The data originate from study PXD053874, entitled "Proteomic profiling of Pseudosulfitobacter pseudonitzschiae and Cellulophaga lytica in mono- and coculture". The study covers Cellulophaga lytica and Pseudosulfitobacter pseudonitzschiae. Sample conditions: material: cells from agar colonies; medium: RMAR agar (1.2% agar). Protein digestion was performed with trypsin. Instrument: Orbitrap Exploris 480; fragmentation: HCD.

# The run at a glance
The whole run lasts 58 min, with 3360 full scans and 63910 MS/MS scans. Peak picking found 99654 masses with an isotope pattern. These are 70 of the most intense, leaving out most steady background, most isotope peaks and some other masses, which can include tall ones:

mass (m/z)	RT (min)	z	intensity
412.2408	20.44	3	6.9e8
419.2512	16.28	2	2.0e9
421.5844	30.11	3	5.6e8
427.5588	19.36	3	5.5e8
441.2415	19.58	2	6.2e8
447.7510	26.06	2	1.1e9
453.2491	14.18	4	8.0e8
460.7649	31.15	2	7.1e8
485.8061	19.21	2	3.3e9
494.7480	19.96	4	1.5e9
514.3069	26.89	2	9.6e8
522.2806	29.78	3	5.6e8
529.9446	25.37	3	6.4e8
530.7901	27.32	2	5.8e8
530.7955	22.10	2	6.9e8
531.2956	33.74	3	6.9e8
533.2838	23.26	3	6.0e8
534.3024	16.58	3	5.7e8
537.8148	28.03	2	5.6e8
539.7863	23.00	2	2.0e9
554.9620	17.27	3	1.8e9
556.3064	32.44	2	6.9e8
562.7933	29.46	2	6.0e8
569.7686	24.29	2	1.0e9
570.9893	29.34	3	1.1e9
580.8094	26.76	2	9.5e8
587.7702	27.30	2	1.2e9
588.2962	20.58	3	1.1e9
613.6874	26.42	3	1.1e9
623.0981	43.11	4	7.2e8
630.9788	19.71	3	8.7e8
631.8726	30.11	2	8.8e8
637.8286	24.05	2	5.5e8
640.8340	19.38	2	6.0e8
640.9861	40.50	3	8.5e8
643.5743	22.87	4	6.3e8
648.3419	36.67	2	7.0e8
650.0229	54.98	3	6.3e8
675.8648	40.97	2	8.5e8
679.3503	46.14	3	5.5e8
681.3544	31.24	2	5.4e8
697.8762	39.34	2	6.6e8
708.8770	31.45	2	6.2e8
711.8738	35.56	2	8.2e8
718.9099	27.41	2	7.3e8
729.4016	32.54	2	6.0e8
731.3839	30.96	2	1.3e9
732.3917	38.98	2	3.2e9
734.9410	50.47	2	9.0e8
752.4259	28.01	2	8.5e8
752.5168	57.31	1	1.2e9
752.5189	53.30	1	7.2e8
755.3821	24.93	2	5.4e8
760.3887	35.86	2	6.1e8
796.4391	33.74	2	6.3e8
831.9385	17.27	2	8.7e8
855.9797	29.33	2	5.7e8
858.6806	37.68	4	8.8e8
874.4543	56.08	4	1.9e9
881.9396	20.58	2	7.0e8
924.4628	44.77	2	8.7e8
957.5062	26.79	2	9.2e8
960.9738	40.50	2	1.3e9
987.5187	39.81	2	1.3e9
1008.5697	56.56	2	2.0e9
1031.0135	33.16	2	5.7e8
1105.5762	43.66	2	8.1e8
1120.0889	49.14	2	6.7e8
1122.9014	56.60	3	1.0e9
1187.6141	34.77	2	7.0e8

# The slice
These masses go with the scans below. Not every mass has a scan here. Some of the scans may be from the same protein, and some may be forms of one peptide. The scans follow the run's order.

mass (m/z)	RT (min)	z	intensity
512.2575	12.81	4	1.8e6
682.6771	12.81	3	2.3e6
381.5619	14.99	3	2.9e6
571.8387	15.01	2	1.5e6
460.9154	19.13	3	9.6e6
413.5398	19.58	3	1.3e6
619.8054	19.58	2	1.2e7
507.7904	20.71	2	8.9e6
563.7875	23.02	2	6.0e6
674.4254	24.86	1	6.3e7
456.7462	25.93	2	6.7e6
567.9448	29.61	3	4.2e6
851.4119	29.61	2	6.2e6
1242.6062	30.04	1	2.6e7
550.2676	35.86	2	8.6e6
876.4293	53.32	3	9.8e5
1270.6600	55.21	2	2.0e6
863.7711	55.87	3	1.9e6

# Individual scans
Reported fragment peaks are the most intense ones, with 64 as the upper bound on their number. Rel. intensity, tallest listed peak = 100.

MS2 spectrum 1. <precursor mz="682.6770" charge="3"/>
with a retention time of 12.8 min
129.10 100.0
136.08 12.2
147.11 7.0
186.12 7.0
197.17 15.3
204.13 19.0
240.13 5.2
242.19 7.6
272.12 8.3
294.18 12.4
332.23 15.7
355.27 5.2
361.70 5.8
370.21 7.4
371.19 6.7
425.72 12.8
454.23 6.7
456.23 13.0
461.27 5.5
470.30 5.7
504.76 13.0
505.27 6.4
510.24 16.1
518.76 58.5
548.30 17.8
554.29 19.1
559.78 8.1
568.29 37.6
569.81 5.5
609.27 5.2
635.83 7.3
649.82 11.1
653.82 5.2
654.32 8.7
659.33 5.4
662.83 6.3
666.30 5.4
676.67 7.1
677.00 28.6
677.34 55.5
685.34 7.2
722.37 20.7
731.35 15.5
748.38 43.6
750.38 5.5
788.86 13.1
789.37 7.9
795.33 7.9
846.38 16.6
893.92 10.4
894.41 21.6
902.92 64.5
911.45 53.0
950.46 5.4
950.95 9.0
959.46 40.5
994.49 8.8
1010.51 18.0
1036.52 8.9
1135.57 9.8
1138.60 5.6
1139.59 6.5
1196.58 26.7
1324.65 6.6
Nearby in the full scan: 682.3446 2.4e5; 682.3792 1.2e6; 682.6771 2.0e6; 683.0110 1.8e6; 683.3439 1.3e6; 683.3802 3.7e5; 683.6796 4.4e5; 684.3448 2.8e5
Shortlist:
1. KIIDDHQGEVYAESEKGK - near certain
Source protein: histidine kinase (Celly_3284, F0RF84)
Labelled peaks: 129.10 -> y1-H2O, 902.92 -> y16^2, 518.76 -> b9^2, 677.34 -> y6, 911.45 -> y8, 748.38 -> y7, 959.46 -> y17^2, 568.29 -> b10^2, 677.00 -> parent-NH3^3, 1196.58 -> y11, 894.41 -> y8-NH3, 722.37 -> b6, 204.13 -> y2, 1010.51 -> y9, 548.30 -> y5, 846.38 -> y15^2, 510.24 -> b9-NH3^2, 332.23 -> y3, 731.35 -> y13^2, 788.86 -> y14^2, 456.23 -> y8^2, 425.72 -> b7^2, 136.08 -> Imm-Y, 649.82 -> b11^2, 893.92 -> y16-H2O^2, 1135.57 -> b10, 950.95 -> y17-NH3^2, 1036.52 -> b9, 654.32 -> y12-NH3^2, 559.78 -> b10-NH3^2, 242.19 -> b2, 685.34 -> b12^2, 676.67 -> parent-H2O^3, 147.11 -> y1, 186.12 -> y2-H2O, 454.23 -> b8^2, 1324.65 -> y12, 662.83 -> y12^2, 361.70 -> b6^2, 470.30 -> b4, 461.27 -> y4, 950.46 -> b17^2, 659.33 -> y6-H2O, 355.27 -> b3, 653.82 -> y12-H2O^2

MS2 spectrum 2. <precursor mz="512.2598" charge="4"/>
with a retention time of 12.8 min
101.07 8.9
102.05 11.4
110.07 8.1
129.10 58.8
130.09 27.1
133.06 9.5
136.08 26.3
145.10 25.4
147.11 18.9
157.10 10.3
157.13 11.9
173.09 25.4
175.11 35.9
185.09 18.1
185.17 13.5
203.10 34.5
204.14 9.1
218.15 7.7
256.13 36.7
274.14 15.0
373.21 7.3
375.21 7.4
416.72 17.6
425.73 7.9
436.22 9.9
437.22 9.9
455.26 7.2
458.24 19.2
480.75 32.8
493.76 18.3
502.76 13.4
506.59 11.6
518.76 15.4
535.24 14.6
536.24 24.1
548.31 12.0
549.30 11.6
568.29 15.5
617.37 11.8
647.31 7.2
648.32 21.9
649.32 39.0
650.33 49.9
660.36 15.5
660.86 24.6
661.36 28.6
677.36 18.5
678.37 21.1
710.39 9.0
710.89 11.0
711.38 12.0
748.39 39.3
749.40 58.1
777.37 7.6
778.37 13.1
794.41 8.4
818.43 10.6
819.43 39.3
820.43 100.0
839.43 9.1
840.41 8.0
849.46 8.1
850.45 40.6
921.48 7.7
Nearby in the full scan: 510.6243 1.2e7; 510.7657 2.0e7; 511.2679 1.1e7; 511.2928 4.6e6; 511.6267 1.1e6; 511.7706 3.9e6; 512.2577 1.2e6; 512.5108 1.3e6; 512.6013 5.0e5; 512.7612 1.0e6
The same neutral mass as scan 1, at another charge and at about the same time. Recurring here: that scan's b7^2, b9^2, b10^2, y1, y2, y5, y6 and y7.
Shortlist:
1. KIIDDHQGEVYAESEKGK - very likely
Source protein: histidine kinase (Celly_3284, F0RF84)
Labelled peaks: 129.10 -> y1-H2O, 850.45 -> b7, 748.39 -> y7, 130.09 -> y1-NH3, 136.08 -> Imm-Y, 147.11 -> y1, 677.36 -> y6, 416.72 -> b7-H2O^2, 568.29 -> b10^2, 518.76 -> b9^2, 548.31 -> y5, 102.05 -> Imm-E, 204.14 -> y2, 101.07 -> Imm-Q, 110.07 -> Imm-H, 425.73 -> b7^2
Likely interfering peptide: TTAVLSEDGK (2+), giving 203.10 -> b2, 274.14 -> b3, 373.21 -> b4, 535.24 -> y5, 818.43 -> y8

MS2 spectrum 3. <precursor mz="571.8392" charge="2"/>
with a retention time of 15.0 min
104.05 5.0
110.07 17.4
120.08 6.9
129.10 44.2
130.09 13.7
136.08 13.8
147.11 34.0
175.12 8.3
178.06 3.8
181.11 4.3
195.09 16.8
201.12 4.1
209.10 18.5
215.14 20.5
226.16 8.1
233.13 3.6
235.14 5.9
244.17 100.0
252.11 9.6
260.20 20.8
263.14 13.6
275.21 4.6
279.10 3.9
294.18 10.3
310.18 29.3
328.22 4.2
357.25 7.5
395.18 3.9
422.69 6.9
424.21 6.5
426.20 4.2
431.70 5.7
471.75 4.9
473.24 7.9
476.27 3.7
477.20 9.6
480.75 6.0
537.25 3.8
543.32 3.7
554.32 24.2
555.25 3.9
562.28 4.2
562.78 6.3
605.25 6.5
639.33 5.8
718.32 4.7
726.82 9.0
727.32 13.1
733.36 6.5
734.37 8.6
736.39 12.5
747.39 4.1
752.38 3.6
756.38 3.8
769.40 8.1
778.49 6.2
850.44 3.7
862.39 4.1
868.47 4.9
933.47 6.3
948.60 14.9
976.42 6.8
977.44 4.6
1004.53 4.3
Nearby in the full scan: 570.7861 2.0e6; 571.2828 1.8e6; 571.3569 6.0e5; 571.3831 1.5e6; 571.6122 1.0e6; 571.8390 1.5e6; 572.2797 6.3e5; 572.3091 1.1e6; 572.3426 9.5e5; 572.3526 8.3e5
Shortlist:
1. GHGLGLAYVKK - near certain
Source protein: histidine kinase (Celly_3284, F0RF84)
Labelled peaks: 129.10 -> y1-H2O, 147.11 -> y1, 110.07 -> Imm-H, 195.09 -> b2, 948.60 -> y9, 136.08 -> Imm-Y, 130.09 -> y1-NH3, 252.11 -> b3, 769.40 -> b8, 357.25 -> y3-NH3, 778.49 -> y7, 868.47 -> b9, 275.21 -> y2, 543.32 -> y10^2, 850.44 -> b9-H2O

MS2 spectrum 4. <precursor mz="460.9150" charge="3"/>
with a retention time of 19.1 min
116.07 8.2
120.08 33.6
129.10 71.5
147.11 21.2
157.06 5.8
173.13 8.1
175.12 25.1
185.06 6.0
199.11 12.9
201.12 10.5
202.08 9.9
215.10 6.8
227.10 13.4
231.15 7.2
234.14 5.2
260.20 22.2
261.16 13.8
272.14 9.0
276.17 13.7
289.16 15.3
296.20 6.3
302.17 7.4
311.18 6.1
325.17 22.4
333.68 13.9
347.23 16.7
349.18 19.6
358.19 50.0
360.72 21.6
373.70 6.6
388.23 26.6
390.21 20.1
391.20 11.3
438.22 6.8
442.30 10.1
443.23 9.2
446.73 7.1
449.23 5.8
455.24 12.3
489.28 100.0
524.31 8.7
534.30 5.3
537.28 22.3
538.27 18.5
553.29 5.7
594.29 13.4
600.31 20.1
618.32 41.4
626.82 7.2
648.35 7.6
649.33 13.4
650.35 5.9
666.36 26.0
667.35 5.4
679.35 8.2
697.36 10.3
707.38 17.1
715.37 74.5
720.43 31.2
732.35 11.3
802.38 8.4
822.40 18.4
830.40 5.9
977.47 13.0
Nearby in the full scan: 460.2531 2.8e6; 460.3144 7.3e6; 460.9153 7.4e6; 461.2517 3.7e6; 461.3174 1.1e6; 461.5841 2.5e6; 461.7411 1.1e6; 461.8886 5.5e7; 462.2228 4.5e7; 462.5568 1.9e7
Shortlist:
1. KFKFDPETVNR - near certain
Source protein: histidine kinase (Celly_3284, F0RF84)
Labelled peaks: 489.28 -> y4, 715.37 -> y6, 358.19 -> y6^2, 618.32 -> y5, 120.08 -> Imm-F, 388.23 -> y3, 666.36 -> b5, 175.12 -> y1, 325.17 -> b5-NH3^2, 600.31 -> y5-H2O, 349.18 -> y6-H2O^2, 538.27 -> internal FKFD, 289.16 -> y2, 333.68 -> b5^2, 276.17 -> b2, 227.10 -> internal PE, 649.33 -> b5-NH3, 977.47 -> y8, 199.11 -> internal PE-CO, 455.24 -> parent-NH3^3, 391.20 -> internal KFD, 201.12 -> internal TV, 697.36 -> y6-H2O, 272.14 -> y2-NH3, 173.13 -> internal TV-CO, 648.35 -> b5-H2O, 626.82 -> y10^2, 446.73 -> b7^2, 438.22 -> b7-NH3^2, 373.70 -> b6-NH3^2, 830.40 -> y7, 553.29 -> y9^2, 534.30 -> b4-NH3

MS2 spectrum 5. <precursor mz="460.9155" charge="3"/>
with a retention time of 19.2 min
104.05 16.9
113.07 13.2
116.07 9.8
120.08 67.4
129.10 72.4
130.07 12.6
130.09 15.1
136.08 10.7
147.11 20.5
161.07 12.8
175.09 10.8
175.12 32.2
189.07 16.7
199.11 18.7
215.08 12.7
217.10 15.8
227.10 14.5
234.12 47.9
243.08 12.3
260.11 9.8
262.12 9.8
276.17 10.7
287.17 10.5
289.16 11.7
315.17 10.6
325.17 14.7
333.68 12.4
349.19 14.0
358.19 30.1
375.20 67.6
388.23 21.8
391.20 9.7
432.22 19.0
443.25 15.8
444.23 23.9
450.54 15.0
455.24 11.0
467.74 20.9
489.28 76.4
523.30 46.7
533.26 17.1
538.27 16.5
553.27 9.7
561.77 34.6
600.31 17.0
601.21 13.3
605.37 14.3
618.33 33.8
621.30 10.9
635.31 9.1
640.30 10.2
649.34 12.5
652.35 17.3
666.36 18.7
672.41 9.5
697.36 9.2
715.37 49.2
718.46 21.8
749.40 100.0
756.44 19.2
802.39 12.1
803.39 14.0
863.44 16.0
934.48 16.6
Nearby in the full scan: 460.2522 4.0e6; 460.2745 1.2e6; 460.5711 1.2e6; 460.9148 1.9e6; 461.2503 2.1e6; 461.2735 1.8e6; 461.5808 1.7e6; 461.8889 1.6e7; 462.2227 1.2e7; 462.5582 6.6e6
The same precursor as scan 4 and at about the same time. The peaks in common include that scan's b5^2, y1, y2, y3, y4, y5, y6 and y6^2.
Shortlist:
1. KFKFDPETVNR - near certain
Source protein: histidine kinase (Celly_3284, F0RF84)
Labelled peaks: 489.28 -> y4, 120.08 -> Imm-F, 715.37 -> y6, 618.33 -> y5, 175.12 -> y1, 358.19 -> y6^2, 388.23 -> y3, 666.36 -> b5, 600.31 -> y5-H2O, 538.27 -> internal FKFD, 325.17 -> b5-NH3^2, 349.19 -> y6-H2O^2, 649.34 -> b5-NH3, 333.68 -> b5^2, 289.16 -> y2, 455.24 -> parent-NH3^3, 276.17 -> b2, 315.17 -> internal TVN, 391.20 -> internal KFD, 697.36 -> y6-H2O
Likely interfering peptide: NFGMANPEGYRK (3+), giving 147.11 -> y1, 262.12 -> b2, 523.30 -> y4, 652.35 -> y5, 749.40 -> y6, 863.44 -> y7, 934.48 -> y8

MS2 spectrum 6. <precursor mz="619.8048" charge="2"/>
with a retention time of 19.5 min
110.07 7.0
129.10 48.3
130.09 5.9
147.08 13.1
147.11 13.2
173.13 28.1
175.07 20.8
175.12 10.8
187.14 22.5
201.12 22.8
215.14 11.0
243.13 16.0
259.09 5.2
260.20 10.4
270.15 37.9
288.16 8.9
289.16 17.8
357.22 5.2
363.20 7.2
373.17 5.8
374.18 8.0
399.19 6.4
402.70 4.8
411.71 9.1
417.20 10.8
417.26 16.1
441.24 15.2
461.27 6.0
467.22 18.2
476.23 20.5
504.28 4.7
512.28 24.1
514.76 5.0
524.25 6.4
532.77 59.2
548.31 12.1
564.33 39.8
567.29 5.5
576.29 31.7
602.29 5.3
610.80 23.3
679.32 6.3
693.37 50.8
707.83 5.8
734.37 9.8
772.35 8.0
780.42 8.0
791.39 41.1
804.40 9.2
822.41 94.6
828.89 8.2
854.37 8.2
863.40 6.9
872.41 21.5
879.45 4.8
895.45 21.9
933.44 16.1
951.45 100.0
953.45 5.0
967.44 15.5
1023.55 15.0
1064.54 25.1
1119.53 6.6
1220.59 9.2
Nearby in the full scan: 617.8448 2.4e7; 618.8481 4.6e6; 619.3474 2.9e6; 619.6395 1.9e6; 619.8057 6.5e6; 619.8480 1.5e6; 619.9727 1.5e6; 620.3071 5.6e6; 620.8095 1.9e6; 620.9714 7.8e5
Shortlist:
1. SSLEEEFKNR - near certain
Source protein: histidine kinase (Celly_3284, F0RF84)
Labelled peaks: 951.45 -> y7, 822.41 -> y6, 532.77 -> y8^2, 693.37 -> y5, 564.33 -> y4, 270.15 -> b3-H2O, 576.29 -> y9^2, 1064.54 -> y8, 610.80 -> parent-H2O^2, 175.07 -> b2, 476.23 -> y7^2, 467.22 -> y7-H2O^2, 289.16 -> y2, 933.44 -> y7-H2O, 417.26 -> y3, 243.13 -> internal LE, 147.08 -> a2, 215.14 -> internal LE-CO, 175.12 -> y1, 417.20 -> b4, 804.40 -> y6-H2O, 411.71 -> y6^2, 288.16 -> b3, 399.19 -> b4-H2O, 567.29 -> y9-H2O^2, 259.09 -> internal EE, 402.70 -> y6-H2O^2
Likely interfering peptide: ISIEGHTDNVGDASSNLK (3+), giving 147.11 -> y1, 201.12 -> b2, 260.20 -> y2, 461.27 -> y4, 548.31 -> y5, 734.37 -> y7, 791.39 -> y8, 967.44 -> b9, 1119.53 -> y11

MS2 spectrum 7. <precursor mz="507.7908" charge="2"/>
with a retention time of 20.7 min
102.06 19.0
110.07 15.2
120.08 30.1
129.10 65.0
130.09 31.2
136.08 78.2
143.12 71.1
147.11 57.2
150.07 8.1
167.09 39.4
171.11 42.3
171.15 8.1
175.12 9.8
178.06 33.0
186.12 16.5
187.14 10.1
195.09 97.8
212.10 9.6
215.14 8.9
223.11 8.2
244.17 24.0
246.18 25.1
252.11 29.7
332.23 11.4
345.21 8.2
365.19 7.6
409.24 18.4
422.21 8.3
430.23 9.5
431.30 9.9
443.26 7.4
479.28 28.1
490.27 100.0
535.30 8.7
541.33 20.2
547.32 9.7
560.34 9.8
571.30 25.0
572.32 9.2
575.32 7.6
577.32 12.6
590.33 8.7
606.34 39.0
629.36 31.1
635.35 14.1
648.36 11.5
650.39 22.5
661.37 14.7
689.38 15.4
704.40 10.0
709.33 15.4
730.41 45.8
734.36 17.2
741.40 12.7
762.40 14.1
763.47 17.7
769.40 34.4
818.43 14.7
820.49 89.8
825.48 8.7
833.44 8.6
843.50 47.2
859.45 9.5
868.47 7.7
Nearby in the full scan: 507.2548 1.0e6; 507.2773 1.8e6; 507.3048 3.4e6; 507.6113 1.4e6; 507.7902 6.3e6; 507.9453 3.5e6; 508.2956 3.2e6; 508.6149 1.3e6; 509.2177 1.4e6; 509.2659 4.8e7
Against scan 3, the neutral mass is about 128.10 Da lighter. Shared peaks include that scan's b2, b3, b8, b9 and y1. Shifted by that mass, divided by the ion's charge: that scan's y7 to 650.39 (y6 here), y9 to 820.49 (y8 here), y10^2 to 479.28 (y9^2 here).
Shortlist:
1. GHGLGLAYVK - near certain
Source protein: histidine kinase (Celly_3284, F0RF84)
Labelled peaks: 195.09 -> b2, 820.49 -> y8, 136.08 -> Imm-Y, 143.12 -> internal GL-CO, 129.10 -> y1-H2O, 147.11 -> y1, 171.11 -> internal GL, 167.09 -> a2, 606.34 -> b7, 769.40 -> b8, 130.09 -> y1-NH3, 252.11 -> b3, 479.28 -> y9^2, 246.18 -> y2, 650.39 -> y6, 409.24 -> y3, 763.47 -> y7, 110.07 -> Imm-H, 741.40 -> a8, 535.30 -> b6, 422.21 -> b5, 868.47 -> b9, 365.19 -> b4
Likely interfering peptide: KLNSFAPNASETLK (3+), giving 443.26 -> b4, 577.32 -> y5, 590.33 -> b5, 648.36 -> y6, 661.37 -> b6, 762.40 -> y7, 859.45 -> y8

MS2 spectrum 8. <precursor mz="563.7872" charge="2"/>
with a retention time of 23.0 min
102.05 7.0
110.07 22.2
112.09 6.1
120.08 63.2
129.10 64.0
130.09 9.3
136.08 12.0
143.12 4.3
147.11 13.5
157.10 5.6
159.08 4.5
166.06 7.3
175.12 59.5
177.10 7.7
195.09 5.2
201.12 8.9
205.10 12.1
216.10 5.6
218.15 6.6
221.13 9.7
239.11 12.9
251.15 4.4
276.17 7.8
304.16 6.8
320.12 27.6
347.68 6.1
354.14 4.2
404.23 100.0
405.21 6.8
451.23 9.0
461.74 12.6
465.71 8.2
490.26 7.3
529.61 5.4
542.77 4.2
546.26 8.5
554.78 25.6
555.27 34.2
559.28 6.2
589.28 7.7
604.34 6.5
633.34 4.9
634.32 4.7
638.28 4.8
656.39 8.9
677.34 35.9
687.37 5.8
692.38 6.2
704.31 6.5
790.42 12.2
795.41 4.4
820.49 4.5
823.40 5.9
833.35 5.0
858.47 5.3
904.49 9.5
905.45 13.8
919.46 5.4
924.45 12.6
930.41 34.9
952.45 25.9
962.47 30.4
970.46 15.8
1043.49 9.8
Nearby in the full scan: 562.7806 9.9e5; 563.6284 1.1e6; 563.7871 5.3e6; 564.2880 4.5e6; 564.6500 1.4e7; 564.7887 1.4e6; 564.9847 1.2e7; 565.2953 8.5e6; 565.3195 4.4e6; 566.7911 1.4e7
Shortlist:
1. FGDISRFER - near certain
Source protein: histidine kinase (Celly_3284, F0RF84)
Labelled peaks: 404.23 -> y6^2, 120.08 -> Imm-F, 175.12 -> y1, 677.34 -> y5-NH3, 555.27 -> parent-NH3^2, 962.47 -> y8-NH3, 320.12 -> b3, 952.45 -> b8, 554.78 -> parent-H2O^2, 905.45 -> y7-NH3, 461.74 -> y7^2, 790.42 -> y6-NH3, 205.10 -> b2, 451.23 -> y3, 201.12 -> internal IS, 177.10 -> a2, 490.26 -> y8^2, 102.05 -> Imm-E, 304.16 -> y2, 112.09 -> Imm-R-NH3, 347.68 -> y5^2

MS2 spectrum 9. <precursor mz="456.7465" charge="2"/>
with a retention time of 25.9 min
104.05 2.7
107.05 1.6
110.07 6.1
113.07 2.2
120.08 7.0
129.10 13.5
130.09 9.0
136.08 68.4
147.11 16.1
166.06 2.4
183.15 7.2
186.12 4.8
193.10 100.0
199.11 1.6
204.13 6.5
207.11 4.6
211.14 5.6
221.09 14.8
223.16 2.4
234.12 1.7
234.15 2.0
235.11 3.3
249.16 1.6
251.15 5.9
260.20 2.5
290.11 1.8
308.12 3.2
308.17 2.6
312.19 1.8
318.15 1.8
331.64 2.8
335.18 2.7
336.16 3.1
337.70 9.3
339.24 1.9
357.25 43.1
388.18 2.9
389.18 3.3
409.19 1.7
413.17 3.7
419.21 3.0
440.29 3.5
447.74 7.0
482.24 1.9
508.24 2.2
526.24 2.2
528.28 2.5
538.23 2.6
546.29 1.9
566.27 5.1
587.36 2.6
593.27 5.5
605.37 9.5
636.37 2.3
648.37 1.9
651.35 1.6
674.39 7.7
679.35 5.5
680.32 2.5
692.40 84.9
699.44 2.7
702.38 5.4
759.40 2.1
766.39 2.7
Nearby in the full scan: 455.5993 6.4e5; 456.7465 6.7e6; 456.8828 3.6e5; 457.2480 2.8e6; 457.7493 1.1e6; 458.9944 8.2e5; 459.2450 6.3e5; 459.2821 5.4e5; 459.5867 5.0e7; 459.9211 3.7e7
Shortlist:
1. GYSFTPIK - near certain
Source protein: histidine kinase (Celly_3284, F0RF84)
Labelled peaks: 193.10 -> a2, 692.40 -> y6, 136.08 -> Imm-Y, 357.25 -> y3, 147.11 -> y1, 221.09 -> b2, 129.10 -> y1-H2O, 605.37 -> y5, 337.70 -> y6-H2O^2, 130.09 -> y1-NH3, 674.39 -> y6-H2O, 183.15 -> internal PI-CO, 120.08 -> Imm-F, 447.74 -> parent-H2O^2, 211.14 -> internal PI, 207.11 -> internal SF-CO, 440.29 -> y4-H2O, 235.11 -> internal SF, 308.12 -> b3, 336.16 -> internal SFT, 538.23 -> b5-H2O, 587.36 -> y5-H2O, 260.20 -> y2, 339.24 -> y3-H2O, 318.15 -> internal SFT-H2O, 290.11 -> b3-H2O, 199.11 -> internal TP

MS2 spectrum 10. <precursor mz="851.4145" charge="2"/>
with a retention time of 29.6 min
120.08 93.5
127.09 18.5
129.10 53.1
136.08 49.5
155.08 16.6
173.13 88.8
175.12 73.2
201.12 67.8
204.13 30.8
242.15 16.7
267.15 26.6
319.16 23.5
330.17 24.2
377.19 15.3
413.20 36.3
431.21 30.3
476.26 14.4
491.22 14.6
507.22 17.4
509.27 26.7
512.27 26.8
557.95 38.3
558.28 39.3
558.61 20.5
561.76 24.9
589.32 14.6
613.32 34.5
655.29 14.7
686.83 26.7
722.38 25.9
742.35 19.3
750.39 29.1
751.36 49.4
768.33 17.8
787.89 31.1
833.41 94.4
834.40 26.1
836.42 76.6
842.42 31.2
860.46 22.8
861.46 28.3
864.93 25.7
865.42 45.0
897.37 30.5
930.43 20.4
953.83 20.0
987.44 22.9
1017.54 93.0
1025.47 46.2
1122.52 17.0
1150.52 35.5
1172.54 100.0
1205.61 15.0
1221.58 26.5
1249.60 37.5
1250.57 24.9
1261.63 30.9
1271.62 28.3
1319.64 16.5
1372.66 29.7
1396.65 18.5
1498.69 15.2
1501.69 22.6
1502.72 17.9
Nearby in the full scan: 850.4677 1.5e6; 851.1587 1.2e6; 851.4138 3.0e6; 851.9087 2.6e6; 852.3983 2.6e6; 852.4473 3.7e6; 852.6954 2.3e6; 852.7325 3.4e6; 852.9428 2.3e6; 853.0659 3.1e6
Shortlist:
1. TVETVFKENFGMDGK - near certain
Source protein: histidine kinase (Celly_3284, F0RF84)
Labelled peaks: 1172.54 -> y10, 120.08 -> Imm-F, 173.13 -> a2, 201.12 -> b2, 129.10 -> y1-H2O, 751.36 -> y13^2, 1025.47 -> y9, 413.20 -> b4-H2O, 842.42 -> parent-H2O^2, 204.13 -> y2, 897.37 -> y8, 431.21 -> b4, 1372.66 -> y12, 1271.62 -> y11, 512.27 -> b5-H2O, 686.83 -> y12^2, 330.17 -> b3, 319.16 -> y3, 1501.69 -> y13, 742.35 -> y13-H2O^2, 768.33 -> y7, 507.22 -> y5, 1498.69 -> b13

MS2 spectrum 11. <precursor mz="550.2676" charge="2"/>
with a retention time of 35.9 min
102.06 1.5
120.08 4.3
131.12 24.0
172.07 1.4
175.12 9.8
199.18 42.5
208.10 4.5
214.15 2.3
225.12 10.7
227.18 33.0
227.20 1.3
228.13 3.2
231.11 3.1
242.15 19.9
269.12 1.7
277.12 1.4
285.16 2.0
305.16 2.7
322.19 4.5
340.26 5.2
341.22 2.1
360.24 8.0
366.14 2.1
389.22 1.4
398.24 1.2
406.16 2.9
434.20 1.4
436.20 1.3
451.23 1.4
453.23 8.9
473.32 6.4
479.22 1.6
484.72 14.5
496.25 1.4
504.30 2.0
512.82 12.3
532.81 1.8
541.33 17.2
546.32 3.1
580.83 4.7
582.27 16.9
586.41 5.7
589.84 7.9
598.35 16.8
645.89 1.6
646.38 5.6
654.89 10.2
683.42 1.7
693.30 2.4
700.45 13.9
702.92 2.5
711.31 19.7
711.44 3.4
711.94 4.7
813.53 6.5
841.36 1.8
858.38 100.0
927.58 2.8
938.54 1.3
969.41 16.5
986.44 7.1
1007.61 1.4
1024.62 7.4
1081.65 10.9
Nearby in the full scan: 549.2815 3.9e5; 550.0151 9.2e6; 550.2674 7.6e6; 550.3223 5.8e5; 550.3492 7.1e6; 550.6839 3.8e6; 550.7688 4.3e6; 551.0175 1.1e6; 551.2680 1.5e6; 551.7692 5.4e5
Shortlist:
1. LQFEEMFR - near certain
Source protein: histidine kinase (Celly_3284, F0RF84)
Labelled peaks: 858.38 -> y6, 242.15 -> b2, 711.31 -> y5, 582.27 -> y4, 969.41 -> y7-NH3, 484.72 -> y7-H2O^2, 225.12 -> b2-NH3, 175.12 -> y1, 453.23 -> y3, 986.44 -> y7, 322.19 -> y2, 120.08 -> Imm-F, 406.16 -> internal FEE, 305.16 -> y2-NH3, 693.30 -> y5-H2O, 214.15 -> a2, 102.06 -> Imm-E, 389.22 -> b3, 277.12 -> internal FE, 436.20 -> y3-NH3
Likely interfering peptide: ILIINGPNLNLLGKR (3+), giving 227.18 -> b2, 340.26 -> b3, 360.24 -> y3, 473.32 -> y4, 586.41 -> y5, 700.45 -> y6, 813.53 -> y7, 927.58 -> y8, 1024.62 -> y9, 1081.65 -> y10

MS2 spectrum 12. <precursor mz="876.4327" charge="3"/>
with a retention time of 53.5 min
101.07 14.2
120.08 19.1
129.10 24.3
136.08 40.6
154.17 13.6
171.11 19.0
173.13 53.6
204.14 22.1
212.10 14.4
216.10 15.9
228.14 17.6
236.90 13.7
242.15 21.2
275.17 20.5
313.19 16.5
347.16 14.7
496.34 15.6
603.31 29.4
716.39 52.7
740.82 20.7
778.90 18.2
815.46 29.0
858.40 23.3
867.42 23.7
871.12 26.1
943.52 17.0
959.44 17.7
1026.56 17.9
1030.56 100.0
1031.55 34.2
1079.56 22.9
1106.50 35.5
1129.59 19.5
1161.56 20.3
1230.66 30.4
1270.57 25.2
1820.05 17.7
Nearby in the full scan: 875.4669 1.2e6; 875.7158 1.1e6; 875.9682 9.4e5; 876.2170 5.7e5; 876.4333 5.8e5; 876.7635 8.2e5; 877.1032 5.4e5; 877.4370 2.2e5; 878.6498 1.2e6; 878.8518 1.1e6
Shortlist:
1. SIEDKEEQFYQTVSQVLDNVAGK - very likely
Source protein: histidine kinase (Celly_3284, F0RF84)
Labelled peaks: 1030.56 -> y10, 173.13 -> a2, 716.39 -> y7, 136.08 -> Imm-Y, 1106.50 -> b9, 1230.66 -> y12, 603.31 -> y6, 815.46 -> y8, 129.10 -> y1-H2O, 204.14 -> y2, 740.82 -> b12-H2O^2, 275.17 -> y3, 120.08 -> Imm-F, 171.11 -> internal VA, 959.44 -> b8, 228.14 -> internal QV, 943.52 -> y9, 216.10 -> internal SQ, 101.07 -> Imm-Q

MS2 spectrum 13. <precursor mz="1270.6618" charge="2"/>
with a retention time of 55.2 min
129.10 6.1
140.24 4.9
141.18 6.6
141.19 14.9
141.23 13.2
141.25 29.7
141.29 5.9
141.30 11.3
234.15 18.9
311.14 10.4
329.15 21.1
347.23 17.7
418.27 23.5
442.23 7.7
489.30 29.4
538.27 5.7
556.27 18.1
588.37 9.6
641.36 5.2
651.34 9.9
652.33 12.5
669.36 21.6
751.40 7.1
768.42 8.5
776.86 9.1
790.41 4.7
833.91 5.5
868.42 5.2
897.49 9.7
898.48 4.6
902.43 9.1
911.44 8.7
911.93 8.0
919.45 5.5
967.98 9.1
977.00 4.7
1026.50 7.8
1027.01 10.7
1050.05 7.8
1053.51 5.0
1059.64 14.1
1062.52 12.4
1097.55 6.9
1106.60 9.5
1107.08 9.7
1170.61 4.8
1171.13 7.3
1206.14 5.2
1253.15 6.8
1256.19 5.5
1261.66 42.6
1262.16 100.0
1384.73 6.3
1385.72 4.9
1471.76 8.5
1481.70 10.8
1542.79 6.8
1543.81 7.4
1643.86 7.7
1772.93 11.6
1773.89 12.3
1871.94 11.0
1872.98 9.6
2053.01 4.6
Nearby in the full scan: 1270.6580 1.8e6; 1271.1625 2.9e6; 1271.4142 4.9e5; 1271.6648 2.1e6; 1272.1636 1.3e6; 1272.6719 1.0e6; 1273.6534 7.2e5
Shortlist: no reliable match

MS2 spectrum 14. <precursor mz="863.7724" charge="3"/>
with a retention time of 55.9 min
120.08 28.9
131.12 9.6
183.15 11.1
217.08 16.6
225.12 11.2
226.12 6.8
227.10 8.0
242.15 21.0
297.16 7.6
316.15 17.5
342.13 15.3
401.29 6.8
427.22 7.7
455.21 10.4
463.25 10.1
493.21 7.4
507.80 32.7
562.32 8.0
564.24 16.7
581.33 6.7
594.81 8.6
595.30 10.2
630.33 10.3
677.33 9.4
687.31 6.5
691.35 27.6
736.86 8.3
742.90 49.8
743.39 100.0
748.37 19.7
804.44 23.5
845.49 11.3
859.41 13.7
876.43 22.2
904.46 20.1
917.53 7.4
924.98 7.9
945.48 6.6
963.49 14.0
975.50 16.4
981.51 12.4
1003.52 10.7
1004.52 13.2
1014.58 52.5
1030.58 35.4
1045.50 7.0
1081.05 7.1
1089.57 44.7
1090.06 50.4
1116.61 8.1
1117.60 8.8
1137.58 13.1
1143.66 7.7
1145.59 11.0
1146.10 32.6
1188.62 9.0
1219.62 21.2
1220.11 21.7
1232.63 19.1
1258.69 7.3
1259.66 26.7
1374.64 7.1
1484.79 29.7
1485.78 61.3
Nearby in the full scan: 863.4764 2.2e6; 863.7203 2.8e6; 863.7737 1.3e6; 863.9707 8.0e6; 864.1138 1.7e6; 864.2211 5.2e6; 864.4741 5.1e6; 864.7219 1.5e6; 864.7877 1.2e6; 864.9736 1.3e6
Shortlist:
1. TDVLANEMHFTNVLVNVMDNAIK via the M+1 peak - likely
2. TDVLANEMHFTN(deam)VLVNVMDNAIK - long shot
Source protein: histidine kinase (Celly_3284, F0RF84), if the peptide is right
Labelled peaks (top candidate): 120.08 -> Imm-F, 691.35 -> y6, 904.46 -> y8, 316.15 -> b3, 217.08 -> b2, 1004.52 -> y9 iso1, 1003.52 -> y9, 736.86 -> b13^2, 1116.61 -> y10, 687.31 -> b12^2

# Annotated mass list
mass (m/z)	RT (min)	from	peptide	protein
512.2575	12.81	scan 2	KIIDDHQGEVYAESEKGK	histidine kinase (F0RF84)
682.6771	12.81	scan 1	KIIDDHQGEVYAESEKGK	histidine kinase (F0RF84)
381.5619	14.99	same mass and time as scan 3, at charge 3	GHGLGLAYVKK	histidine kinase (F0RF84)
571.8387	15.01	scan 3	GHGLGLAYVKK	histidine kinase (F0RF84)
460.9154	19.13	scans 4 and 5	KFKFDPETVNR	histidine kinase (F0RF84)
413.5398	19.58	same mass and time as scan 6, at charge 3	SSLEEEFKNR	histidine kinase (F0RF84)
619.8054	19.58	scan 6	SSLEEEFKNR	histidine kinase (F0RF84)
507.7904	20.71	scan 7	GHGLGLAYVK	histidine kinase (F0RF84)
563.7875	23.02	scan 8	FGDISRFER	histidine kinase (F0RF84)
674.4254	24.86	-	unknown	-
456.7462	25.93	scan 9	GYSFTPIK	histidine kinase (F0RF84)
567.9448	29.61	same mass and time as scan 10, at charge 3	TVETVFKENFGMDGK	histidine kinase (F0RF84)
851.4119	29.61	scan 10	TVETVFKENFGMDGK	histidine kinase (F0RF84)
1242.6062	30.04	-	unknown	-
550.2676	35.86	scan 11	LQFEEMFR	histidine kinase (F0RF84)
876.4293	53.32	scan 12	SIEDKEEQFYQTVSQVLDNVAGK	histidine kinase (F0RF84)
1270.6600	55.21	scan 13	unknown	-
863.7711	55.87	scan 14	TDVLANEMHFTNVLVNVMDNAIK via the M+1 peak (uncertain)	histidine kinase (F0RF84), if the peptide is right

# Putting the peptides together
- Scans 1, 2, 3, 4, 5, 6, 7, 8, 9, 10, 11 and 12: 10 peptides of histidine kinase (Celly_3284, F0RF84). These scans cover residues 31-53, 134-156, 161-177, 196-205, 228-238 and 489-516 of its 527 residues. Scan 14 may belong here too.